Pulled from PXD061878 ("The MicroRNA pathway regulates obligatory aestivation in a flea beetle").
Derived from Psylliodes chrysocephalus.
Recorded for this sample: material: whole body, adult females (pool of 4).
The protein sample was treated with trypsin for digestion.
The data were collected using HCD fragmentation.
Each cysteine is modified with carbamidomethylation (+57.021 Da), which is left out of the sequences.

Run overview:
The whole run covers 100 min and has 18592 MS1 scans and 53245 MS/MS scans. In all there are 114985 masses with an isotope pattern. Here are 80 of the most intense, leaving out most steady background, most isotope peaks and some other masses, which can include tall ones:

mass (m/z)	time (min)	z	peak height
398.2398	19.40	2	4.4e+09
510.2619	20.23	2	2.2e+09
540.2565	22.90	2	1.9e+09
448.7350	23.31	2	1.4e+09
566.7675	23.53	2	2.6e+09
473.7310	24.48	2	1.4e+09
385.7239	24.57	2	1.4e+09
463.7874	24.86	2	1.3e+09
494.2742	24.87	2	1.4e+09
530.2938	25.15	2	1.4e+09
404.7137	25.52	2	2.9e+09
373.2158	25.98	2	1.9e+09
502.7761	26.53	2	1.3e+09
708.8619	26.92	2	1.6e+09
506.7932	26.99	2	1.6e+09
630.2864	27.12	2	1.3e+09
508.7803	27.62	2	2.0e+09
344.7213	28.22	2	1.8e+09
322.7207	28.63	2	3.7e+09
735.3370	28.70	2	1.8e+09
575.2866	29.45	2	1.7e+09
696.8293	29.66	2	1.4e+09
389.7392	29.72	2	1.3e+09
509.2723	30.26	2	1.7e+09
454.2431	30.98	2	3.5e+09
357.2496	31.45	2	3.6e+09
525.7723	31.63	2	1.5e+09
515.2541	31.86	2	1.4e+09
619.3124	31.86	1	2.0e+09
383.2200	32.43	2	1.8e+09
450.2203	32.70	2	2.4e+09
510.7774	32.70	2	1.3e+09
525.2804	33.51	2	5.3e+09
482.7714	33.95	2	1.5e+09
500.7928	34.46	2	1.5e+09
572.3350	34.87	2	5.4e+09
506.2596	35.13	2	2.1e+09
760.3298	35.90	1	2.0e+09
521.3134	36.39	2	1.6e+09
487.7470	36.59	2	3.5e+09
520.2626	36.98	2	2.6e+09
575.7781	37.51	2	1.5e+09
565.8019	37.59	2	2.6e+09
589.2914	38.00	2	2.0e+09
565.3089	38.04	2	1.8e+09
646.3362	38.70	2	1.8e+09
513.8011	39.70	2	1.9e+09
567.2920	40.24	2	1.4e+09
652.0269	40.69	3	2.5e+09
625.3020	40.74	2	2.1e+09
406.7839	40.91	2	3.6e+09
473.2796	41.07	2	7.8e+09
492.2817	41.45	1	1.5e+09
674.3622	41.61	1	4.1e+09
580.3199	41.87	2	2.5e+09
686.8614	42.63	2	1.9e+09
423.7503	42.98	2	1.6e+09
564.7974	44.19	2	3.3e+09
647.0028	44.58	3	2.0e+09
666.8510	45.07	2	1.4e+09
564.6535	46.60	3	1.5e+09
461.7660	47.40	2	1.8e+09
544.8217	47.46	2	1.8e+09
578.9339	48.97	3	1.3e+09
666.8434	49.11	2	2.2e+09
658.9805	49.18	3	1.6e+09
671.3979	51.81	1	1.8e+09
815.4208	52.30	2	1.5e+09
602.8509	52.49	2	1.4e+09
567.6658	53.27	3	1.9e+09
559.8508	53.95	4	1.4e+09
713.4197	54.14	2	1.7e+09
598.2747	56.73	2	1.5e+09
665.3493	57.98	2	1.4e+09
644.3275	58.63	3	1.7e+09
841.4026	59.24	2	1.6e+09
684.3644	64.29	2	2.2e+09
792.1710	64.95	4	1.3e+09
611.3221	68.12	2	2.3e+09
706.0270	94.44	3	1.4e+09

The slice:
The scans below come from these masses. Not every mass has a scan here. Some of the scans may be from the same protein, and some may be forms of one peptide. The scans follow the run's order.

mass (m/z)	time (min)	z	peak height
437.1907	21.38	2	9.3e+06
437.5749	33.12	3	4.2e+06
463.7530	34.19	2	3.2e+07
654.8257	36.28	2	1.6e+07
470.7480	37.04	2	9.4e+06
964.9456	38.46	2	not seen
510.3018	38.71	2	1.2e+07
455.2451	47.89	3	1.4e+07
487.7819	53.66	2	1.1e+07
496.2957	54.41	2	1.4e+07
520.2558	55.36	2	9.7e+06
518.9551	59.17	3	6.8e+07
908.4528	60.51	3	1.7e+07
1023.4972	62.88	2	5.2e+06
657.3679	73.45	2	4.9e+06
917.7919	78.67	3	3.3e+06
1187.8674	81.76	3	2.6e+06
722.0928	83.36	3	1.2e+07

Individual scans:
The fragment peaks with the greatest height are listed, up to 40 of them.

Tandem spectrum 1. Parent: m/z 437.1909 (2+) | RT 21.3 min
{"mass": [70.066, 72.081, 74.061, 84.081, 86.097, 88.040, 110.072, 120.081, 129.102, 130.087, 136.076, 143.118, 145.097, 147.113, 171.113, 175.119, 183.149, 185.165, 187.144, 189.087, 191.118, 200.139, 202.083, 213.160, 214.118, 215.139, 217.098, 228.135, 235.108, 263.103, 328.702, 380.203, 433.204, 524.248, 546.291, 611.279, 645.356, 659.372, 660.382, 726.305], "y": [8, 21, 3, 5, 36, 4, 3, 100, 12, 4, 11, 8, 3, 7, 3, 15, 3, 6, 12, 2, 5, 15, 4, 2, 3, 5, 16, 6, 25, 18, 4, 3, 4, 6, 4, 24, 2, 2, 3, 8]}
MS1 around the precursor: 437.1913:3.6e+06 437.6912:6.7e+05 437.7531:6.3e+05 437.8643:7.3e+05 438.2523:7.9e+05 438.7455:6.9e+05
Proposed sequence: FDSSFDR (0.95)
From: peptidylprolyl isomerase (PSYICH_LOCUS13181, A0A9P0D1L7)
Annotation: imm(D) = 88.04; imm(F) = 120.08; y(1) = 175.12; a(2) = 235.11; b(2) = 263.10; y(4) = 524.25; y(5) = 611.28; y(6) = 726.31

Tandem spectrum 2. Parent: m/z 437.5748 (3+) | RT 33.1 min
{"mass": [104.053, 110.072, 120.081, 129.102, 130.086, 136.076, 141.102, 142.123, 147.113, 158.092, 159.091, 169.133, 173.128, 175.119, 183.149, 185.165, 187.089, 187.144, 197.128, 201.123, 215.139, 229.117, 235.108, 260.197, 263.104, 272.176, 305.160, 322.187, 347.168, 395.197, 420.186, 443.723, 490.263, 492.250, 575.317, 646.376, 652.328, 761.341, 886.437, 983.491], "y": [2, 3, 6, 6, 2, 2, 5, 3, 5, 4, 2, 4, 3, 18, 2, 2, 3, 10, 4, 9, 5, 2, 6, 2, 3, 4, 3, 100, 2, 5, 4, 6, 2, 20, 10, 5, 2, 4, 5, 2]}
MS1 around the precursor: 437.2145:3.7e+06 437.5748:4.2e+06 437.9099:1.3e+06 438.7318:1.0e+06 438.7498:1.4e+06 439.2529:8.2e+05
Proposed sequence: LTIPPHLGYGDK (0.99)
From: peptidylprolyl isomerase (PSYICH_LOCUS13181, A0A9P0D1L7)
Annotation: imm(H) = 110.07; y(1)-H2O = 129.10; y(1)-NH3 = 130.09; imm(Y) = 136.08; y(1) = 147.11; a(2) = 187.14; b(2)-H2O = 197.13; b(2) = 215.14; y(7)^2+ = 395.20; y(8)^2+ = 443.72; y(9)^2+ = 492.25; y(6) = 652.33; y(8) = 886.44; y(9) = 983.49

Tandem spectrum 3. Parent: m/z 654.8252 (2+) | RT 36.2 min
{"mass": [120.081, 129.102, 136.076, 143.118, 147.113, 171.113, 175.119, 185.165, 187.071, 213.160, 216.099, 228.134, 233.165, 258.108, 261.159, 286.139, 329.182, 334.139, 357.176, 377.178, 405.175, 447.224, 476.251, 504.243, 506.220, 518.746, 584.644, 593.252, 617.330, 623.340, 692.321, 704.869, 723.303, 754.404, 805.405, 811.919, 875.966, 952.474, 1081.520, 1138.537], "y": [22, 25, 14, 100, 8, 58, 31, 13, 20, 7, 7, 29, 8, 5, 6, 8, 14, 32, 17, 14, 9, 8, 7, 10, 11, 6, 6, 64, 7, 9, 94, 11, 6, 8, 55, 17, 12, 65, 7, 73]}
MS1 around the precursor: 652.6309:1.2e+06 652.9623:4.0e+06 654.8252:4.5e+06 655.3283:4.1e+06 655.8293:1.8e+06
Proposed sequence: AVGEFIVSESDR (0.99)
From: Reelin domain-containing protein (PSYICH_LOCUS8487, A0A9P0CVI8)
Annotation: imm(F) = 120.08; a(2) = 143.12; b(2) = 171.11; y(1) = 175.12; internal IV-CO = 185.17; internal GE = 187.07; internal IV = 213.16; b(3) = 228.13; internal FI-CO = 233.17; internal FI = 261.16; internal VGE = 286.14; a(4) = 329.18; internal GEF = 334.14; b(4) = 357.18; y(3) = 377.18; internal GEFI = 447.22; a(5) = 476.25; b(5) = 504.24; y(4) = 506.22; y(5) = 593.25; b(6) = 617.33; y(6) = 692.32; y(7) = 805.41; y(8) = 952.47; y(9) = 1081.52; y(10) = 1138.54

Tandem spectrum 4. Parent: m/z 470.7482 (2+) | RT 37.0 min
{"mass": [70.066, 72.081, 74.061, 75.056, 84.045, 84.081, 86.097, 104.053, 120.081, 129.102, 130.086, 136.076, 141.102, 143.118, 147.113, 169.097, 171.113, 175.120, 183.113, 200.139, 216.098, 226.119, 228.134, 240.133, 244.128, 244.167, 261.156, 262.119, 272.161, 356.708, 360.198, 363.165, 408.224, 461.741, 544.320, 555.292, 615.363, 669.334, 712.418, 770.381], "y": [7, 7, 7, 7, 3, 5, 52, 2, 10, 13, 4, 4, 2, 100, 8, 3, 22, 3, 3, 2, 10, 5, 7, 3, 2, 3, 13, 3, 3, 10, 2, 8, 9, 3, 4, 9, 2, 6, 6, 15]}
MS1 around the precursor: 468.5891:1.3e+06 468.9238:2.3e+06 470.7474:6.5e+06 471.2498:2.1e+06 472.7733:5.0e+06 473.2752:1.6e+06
Proposed sequence: GITNFFNK (0.99)
From: Calpain catalytic domain-containing protein (PSYICH_LOCUS6210, A0A9P0CW65)
Annotation: imm(T) = 74.06; imm(K-NH3) = 84.08; imm(L/I) = 86.10; imm(F) = 120.08; y(1)-H2O = 129.10; y(1)-NH3 = 130.09; a(2) = 143.12; y(1) = 147.11; b(2) = 171.11; internal TN = 216.10; y(2)-NH3 = 244.13; a(3) = 244.17; y(2) = 261.16; internal NF = 262.12; b(3) = 272.16; internal TNF = 363.17; y(3) = 408.22; precursor-H2O^2+ = 461.74; y(4) = 555.29; y(5) = 669.33; y(6) = 770.38

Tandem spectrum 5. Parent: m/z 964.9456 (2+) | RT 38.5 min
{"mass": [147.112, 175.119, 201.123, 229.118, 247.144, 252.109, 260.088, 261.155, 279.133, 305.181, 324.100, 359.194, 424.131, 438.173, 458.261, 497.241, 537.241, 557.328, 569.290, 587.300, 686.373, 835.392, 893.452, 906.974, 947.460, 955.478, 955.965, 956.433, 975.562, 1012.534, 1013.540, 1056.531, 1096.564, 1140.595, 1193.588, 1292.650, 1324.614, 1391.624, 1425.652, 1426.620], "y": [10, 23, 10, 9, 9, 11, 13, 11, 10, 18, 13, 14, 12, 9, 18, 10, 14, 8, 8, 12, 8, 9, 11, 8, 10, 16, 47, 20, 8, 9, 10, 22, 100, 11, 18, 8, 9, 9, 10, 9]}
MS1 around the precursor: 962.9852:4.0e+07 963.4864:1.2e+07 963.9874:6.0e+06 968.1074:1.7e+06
Proposed sequence: SGDMLTMHYTGTLTDGTK (0.90)
From: peptidylprolyl isomerase (PSYICH_LOCUS13181, A0A9P0D1L7)
Annotation: y(1) = 147.11; b(3) = 260.09; y(3) = 305.18; y(15)^2+ = 835.39; y(9) = 893.45; precursor-NH3^2+ = 956.43; y(10) = 1056.53; y(11) = 1193.59; y(12) = 1324.61; y(13) = 1425.65

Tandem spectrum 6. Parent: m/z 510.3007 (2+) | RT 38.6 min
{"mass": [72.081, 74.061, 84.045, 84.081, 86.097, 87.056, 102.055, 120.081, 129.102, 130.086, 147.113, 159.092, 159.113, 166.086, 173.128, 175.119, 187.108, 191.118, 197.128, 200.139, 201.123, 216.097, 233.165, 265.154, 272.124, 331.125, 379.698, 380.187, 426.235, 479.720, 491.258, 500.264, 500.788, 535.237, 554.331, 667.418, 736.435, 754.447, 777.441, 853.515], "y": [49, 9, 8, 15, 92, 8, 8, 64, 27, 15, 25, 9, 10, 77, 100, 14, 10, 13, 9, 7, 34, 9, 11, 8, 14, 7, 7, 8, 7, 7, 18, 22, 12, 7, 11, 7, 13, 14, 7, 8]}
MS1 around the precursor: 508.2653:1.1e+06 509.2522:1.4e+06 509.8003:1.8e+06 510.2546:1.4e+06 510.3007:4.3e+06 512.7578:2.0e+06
Proposed sequence: KPTQVISVF selected as M+1 (0.98)
From: Reelin domain-containing protein (PSYICH_LOCUS8487, A0A9P0CVI8)
Annotation: imm(V) = 72.08; imm(T) = 74.06; imm(Q-NH3) = 84.05; imm(K-NH3) = 84.08; imm(L/I) = 86.10; imm(F) = 120.08; internal SV-CO = 159.11; y(1) = 166.09; internal IS-CO = 173.13; internal SV = 187.11; internal IS = 201.12; y(2) = 265.15; internal PTQV = 426.24; b(5) = 554.33; b(6) = 667.42; b(7)-H2O = 736.44; b(7) = 754.45; b(8) = 853.52

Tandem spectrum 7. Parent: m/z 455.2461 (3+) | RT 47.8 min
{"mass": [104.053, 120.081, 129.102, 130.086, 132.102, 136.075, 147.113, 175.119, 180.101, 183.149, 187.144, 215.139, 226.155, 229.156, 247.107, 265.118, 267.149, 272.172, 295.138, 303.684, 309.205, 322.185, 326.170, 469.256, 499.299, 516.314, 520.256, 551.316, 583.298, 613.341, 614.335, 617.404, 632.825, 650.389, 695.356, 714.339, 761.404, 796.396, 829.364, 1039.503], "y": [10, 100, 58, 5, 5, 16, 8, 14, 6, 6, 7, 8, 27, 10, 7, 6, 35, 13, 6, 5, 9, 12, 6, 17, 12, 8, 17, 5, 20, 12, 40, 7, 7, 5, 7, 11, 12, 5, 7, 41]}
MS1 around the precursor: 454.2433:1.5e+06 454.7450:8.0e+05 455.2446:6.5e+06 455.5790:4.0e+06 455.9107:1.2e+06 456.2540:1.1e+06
Proposed sequence: VPKPLDMNFFR (0.99)
From: Calpain catalytic domain-containing protein (PSYICH_LOCUS6210, A0A9P0CW65)
Annotation: imm(M) = 104.05; imm(F) = 120.08; y(1) = 175.12; internal PK = 226.16; y(2) = 322.19; internal PLD = 326.17; y(3) = 469.26; y(8)^2+ = 520.26; internal PKPLD = 551.32; y(4) = 583.30; y(10)^2+ = 632.83; b(6) = 650.39; y(5) = 714.34; y(6) = 829.36; y(8) = 1039.50

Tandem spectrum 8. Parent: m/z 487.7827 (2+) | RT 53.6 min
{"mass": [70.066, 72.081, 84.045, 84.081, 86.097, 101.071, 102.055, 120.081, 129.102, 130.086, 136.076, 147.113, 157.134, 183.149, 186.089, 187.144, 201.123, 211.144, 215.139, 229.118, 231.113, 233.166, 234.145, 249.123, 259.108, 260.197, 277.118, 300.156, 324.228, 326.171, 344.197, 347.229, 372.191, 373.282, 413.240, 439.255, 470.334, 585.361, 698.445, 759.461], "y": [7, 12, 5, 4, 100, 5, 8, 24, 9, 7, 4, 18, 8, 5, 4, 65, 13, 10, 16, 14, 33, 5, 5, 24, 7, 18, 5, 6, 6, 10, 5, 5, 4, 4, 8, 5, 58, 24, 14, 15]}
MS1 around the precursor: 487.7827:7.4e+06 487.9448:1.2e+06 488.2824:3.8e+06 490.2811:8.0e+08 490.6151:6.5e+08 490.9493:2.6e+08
Proposed sequence: EFIDPLLK (0.98)
From: Nuclear protein localization protein 4 homolog (PSYICH_LOCUS10358, A0A9P0GGH8)
Annotation: imm(P) = 70.07; imm(E-H2O) = 84.05; imm(K-NH3) = 84.08; imm(L/I) = 86.10; a(1) = 102.06; imm(F) = 120.08; y(1)-H2O = 129.10; y(1)-NH3 = 130.09; y(1) = 147.11; internal PL-CO = 183.15; internal ID-CO = 201.12; internal PL = 211.14; internal ID = 229.12; a(2) = 249.12; b(2)-H2O = 259.11; y(2) = 260.20; b(2) = 277.12; internal PLL = 324.23; internal IDP = 326.17; b(3)-H2O = 372.19; y(3) = 373.28; internal IDPL = 439.26; y(4) = 470.33; y(5) = 585.36; y(6) = 698.45

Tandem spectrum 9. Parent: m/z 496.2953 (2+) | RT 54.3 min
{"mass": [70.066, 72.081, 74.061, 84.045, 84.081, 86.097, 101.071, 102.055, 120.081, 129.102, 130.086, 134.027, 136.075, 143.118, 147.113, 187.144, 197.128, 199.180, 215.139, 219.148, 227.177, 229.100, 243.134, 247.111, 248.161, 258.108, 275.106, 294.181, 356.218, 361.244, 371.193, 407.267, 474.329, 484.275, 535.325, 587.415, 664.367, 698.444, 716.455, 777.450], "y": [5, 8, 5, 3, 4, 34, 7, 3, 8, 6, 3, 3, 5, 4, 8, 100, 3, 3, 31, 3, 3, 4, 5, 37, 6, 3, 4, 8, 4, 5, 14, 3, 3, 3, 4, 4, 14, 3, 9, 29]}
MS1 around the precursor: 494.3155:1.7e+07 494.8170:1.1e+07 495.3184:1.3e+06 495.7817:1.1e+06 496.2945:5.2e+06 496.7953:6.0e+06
Proposed sequence: TLIEQIFK (0.99)
From: PPM-type phosphatase domain-containing protein (PSYICH_LOCUS10926, A0A9P0GIQ8)
Annotation: a(1) = 74.06; imm(E-H2O) = 84.05; imm(K-NH3) = 84.08; imm(L/I) = 86.10; imm(Q) = 101.07; imm(E) = 102.06; imm(F) = 120.08; y(1)-H2O = 129.10; y(1)-NH3 = 130.09; y(1) = 147.11; a(2) = 187.14; b(2)-H2O = 197.13; internal LI-CO = 199.18; b(2) = 215.14; internal LI = 227.18; internal IE = 243.13; internal EQ = 258.11; y(2) = 294.18; internal LIE = 356.22; internal IEQ = 371.19; y(3) = 407.27; internal LIEQ = 484.28; y(4) = 535.33; y(5) = 664.37; y(6) = 777.45

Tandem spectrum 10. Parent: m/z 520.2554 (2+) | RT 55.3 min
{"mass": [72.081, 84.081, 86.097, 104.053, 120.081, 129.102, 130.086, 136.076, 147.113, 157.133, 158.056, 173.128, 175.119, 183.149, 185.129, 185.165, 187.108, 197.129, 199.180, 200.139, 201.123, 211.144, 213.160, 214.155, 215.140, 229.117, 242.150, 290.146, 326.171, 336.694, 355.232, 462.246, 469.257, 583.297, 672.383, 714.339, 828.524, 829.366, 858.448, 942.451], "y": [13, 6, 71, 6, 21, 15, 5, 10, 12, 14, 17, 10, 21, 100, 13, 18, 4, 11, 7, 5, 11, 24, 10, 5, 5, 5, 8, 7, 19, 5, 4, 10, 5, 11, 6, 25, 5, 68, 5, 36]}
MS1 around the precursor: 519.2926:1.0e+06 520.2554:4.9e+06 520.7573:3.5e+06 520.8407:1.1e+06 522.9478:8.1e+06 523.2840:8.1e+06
Relative to scan 7, this peptide measures about 324.22 Da lighter. Recurring here: that scan's y(1), y(3), y(4), y(5) and y(6). Moved by the same mass: that scan's b(6) to 326.17 (b(3) here).
Proposed sequence: PLDMNFFR (0.99)
From: Calpain catalytic domain-containing protein (PSYICH_LOCUS6210, A0A9P0CW65)
Annotation: imm(L/I) = 86.10; imm(M) = 104.05; imm(F) = 120.08; y(1) = 175.12; a(2) = 183.15; internal LD-CO = 201.12; b(2) = 211.14; internal LD = 229.12; b(3) = 326.17; y(3) = 469.26; y(4) = 583.30; y(5) = 714.34; y(6) = 829.37; y(7) = 942.45

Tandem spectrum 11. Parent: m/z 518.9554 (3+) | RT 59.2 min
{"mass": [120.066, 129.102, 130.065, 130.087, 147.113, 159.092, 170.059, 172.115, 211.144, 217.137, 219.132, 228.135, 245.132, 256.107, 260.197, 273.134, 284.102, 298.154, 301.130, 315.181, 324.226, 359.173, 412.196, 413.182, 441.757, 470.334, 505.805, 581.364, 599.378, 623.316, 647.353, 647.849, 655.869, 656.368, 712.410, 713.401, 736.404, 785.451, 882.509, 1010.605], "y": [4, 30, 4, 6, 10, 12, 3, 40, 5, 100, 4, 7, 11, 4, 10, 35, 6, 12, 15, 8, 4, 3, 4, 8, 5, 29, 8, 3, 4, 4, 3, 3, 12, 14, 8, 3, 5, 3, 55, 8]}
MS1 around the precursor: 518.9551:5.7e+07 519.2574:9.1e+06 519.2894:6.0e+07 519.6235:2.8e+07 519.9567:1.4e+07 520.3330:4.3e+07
Proposed sequence: unidentified

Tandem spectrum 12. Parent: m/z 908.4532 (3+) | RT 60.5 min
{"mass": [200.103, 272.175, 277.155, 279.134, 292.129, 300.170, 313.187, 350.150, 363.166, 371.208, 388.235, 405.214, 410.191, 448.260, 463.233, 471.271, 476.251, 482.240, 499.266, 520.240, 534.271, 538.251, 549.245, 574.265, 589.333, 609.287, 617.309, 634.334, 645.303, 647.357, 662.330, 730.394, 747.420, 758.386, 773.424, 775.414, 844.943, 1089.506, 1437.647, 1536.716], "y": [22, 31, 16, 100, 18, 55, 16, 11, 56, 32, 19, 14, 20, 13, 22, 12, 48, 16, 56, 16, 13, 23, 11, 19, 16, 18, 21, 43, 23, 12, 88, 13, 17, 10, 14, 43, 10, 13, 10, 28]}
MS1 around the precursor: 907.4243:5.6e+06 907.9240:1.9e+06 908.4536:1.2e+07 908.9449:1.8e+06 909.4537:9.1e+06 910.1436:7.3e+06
Proposed sequence: SSLMGCSIEPDPHVLEAQTPEGLVR selected as M+1 (0.50) or AAITCQIM(ox)EGDLPITFRWERNGK selected as M+1 (0.15)
More than one sequence is compatible with the scan.
From: Calpain catalytic domain-containing protein (PSYICH_LOCUS6210, A0A9P0CW65), if the peptide is right
Annotation, taking the likeliest candidate: y(12)-H2O^2+ = 647.36; y(14)^2+ = 773.42

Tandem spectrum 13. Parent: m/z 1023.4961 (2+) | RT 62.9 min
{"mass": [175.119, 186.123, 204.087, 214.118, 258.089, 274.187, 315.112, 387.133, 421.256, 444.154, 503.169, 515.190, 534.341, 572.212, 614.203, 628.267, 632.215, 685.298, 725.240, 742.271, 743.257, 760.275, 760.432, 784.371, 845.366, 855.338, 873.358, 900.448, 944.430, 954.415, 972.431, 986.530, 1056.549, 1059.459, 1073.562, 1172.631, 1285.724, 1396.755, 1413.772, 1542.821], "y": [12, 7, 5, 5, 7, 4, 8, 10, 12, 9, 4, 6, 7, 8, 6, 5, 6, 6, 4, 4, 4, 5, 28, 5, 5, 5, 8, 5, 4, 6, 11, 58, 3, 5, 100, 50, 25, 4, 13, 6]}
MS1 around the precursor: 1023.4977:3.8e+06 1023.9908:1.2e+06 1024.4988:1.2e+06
Proposed sequence: GMGPCEQLVSPEPEIFVR selected as M+1 (0.99)
From: PPM-type phosphatase domain-containing protein (PSYICH_LOCUS10926, A0A9P0GIQ8)
Annotation: y(1) = 175.12; internal PC = 258.09; y(2) = 274.19; internal GPC = 315.11; internal PCE = 387.13; y(3) = 421.26; internal GPCE = 444.15; b(5) = 503.17; internal PCEQ = 515.19; y(4) = 534.34; b(6)-H2O = 614.20; b(6) = 632.22; b(7)-H2O = 742.27; b(7) = 760.28; y(6) = 760.43; a(8) = 845.37; b(8) = 873.36; y(15)^2+ = 900.45; a(9) = 944.43; b(9)-H2O = 954.42; b(9) = 972.43; y(8) = 986.53; b(10) = 1059.46; y(9) = 1073.56; y(10) = 1172.63; y(11) = 1285.72; y(12)-NH3 = 1396.76; y(12) = 1413.77; y(13) = 1542.82

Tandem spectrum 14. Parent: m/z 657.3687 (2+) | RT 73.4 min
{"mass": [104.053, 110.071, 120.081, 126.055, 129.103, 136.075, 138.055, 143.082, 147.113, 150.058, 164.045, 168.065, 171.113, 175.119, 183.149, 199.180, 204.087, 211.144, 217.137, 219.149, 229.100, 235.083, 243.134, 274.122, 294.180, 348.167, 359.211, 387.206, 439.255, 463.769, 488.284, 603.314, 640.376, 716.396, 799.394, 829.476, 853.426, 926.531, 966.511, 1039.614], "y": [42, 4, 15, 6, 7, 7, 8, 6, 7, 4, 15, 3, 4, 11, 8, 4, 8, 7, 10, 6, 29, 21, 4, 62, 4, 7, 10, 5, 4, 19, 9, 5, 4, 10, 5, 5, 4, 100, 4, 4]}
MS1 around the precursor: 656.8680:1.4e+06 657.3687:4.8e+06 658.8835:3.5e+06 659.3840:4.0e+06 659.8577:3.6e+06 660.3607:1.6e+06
Proposed sequence: no peptide assigned

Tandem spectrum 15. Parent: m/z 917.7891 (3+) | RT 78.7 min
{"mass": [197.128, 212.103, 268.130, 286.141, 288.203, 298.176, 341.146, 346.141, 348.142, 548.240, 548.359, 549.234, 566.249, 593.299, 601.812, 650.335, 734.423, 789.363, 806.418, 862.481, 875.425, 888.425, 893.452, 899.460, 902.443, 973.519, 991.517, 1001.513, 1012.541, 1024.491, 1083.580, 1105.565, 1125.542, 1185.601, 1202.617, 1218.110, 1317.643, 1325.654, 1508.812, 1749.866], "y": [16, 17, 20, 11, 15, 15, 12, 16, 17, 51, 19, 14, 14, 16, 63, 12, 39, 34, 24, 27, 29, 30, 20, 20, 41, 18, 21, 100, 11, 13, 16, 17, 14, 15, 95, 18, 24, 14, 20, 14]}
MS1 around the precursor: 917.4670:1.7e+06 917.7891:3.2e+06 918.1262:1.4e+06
Proposed sequence: LPPGTYCIVPSTFDPNEQGEFLLR selected as M+1 (0.99)
From: Calpain catalytic domain-containing protein (PSYICH_LOCUS6210, A0A9P0CW65)
Annotation: internal VP = 197.13; internal PN = 212.10; internal PST-H2O = 268.13; internal PST = 286.14; y(2) = 288.20; internal PNE = 341.15; internal PSTFD = 548.24; y(4) = 548.36; y(10)-NH3^2+ = 593.30; y(10)^2+ = 601.81; y(6) = 734.42; b(7) = 789.36; y(7) = 862.48; y(15)^2+ = 875.43; b(8) = 902.44; y(8)-H2O = 973.52; y(8) = 991.52; b(9) = 1001.51; y(9) = 1105.57; b(11) = 1185.60; y(10) = 1202.62; y(11) = 1317.64; y(15) = 1749.87

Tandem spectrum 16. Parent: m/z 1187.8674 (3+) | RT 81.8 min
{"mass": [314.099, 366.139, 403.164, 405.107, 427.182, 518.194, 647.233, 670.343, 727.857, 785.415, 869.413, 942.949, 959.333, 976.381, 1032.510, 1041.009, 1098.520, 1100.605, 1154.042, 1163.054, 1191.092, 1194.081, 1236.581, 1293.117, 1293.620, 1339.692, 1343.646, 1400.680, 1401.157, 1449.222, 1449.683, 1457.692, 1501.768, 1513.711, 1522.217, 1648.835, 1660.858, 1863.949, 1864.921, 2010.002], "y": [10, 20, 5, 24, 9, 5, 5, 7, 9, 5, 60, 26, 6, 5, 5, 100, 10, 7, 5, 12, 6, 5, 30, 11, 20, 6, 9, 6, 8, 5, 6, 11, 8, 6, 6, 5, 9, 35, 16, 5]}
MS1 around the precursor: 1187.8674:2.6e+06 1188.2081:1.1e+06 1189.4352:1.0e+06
Proposed sequence: DECLENNTLFEDPVFPADDSSLFFSQRPDR selected as M+1 (0.90)
From: Calpain catalytic domain-containing protein (PSYICH_LOCUS6210, A0A9P0CW65)
Annotation: internal ECL = 403.16; b(3) = 405.11; b(4) = 518.19; b(5) = 647.23; y(11)^2+ = 670.34; y(12)^2+ = 727.86; y(15)^2+ = 869.41; y(16)^2+ = 942.95; b(8)-NH3 = 959.33; b(8) = 976.38; y(18)-NH3^2+ = 1032.51; y(18)^2+ = 1041.01; y(19)^2+ = 1098.52; y(20)-H2O^2+ = 1154.04; y(20)^2+ = 1163.05; y(21)^2+ = 1236.58; y(22)^2+ = 1293.12; y(22)^2+ 13C = 1293.62; y(11) = 1339.69; y(23)^2+ = 1343.65; y(24)^2+ = 1400.68; y(25)^2+ = 1457.69; y(26)-NH3^2+ = 1513.71; y(26)^2+ = 1522.22

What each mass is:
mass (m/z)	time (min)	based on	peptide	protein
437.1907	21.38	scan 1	FDSSFDR	peptidylprolyl isomerase (A0A9P0D1L7)
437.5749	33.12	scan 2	LTIPPHLGYGDK	peptidylprolyl isomerase (A0A9P0D1L7)
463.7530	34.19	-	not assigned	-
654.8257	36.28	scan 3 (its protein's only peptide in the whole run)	AVGEFIVSESDR	Reelin domain-containing protein (A0A9P0CVI8) (rests on one peptide)
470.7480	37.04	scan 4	GITNFFNK	Calpain catalytic domain-containing protein (A0A9P0CW65)
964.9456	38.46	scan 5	SGDMLTMHYTGTLTDGTK	peptidylprolyl isomerase (A0A9P0D1L7)
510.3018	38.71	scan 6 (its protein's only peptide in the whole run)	KPTQVISVF selected as M+1	Reelin domain-containing protein (A0A9P0CVI8) (rests on one peptide)
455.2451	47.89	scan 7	VPKPLDMNFFR	Calpain catalytic domain-containing protein (A0A9P0CW65)
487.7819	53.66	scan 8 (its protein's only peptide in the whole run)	EFIDPLLK	Nuclear protein localization protein 4 homolog (A0A9P0GGH8) (rests on one peptide)
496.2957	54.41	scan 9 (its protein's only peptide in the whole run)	TLIEQIFK	PPM-type phosphatase domain-containing protein (A0A9P0GIQ8) (rests on one peptide)
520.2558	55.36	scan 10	PLDMNFFR	Calpain catalytic domain-containing protein (A0A9P0CW65)
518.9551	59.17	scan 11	not assigned	-
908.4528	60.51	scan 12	SSLMGCSIEPDPHVLEAQTPEGLVR selected as M+1 (uncertain)	Calpain catalytic domain-containing protein (A0A9P0CW65), if the peptide is right
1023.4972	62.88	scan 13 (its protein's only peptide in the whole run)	GMGPCEQLVSPEPEIFVR selected as M+1	PPM-type phosphatase domain-containing protein (A0A9P0GIQ8) (rests on one peptide)
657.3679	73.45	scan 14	not assigned	-
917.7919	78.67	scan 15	LPPGTYCIVPSTFDPNEQGEFLLR selected as M+1	Calpain catalytic domain-containing protein (A0A9P0CW65)
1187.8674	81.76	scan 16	DECLENNTLFEDPVFPADDSSLFFSQRPDR selected as M+1	Calpain catalytic domain-containing protein (A0A9P0CW65)
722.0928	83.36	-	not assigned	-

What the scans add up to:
- Scans 1, 2 and 5: 3 peptides of peptidylprolyl isomerase (PSYICH_LOCUS13181, A0A9P0D1L7). These scans cover residues 42-66 and 98-109 of its 216 residues.
- Scans 3 and 6: 2 peptides of Reelin domain-containing protein (PSYICH_LOCUS8487, A0A9P0CVI8). These scans cover residues 82-93 and 149-157 of its 157 residues.
- Scans 4, 7, 10, 15 and 16: 5 peptides of Calpain catalytic domain-containing protein (PSYICH_LOCUS6210, A0A9P0CW65). These scans cover residues 252-281, 661-671, 694-717 and 865-872 of its 875 residues. Scan 12 may belong here too.
- Scans 9 and 13: 2 peptides of PPM-type phosphatase domain-containing protein (PSYICH_LOCUS10926, A0A9P0GIQ8). These scans cover residues 199-216 and 346-353 of its 371 residues.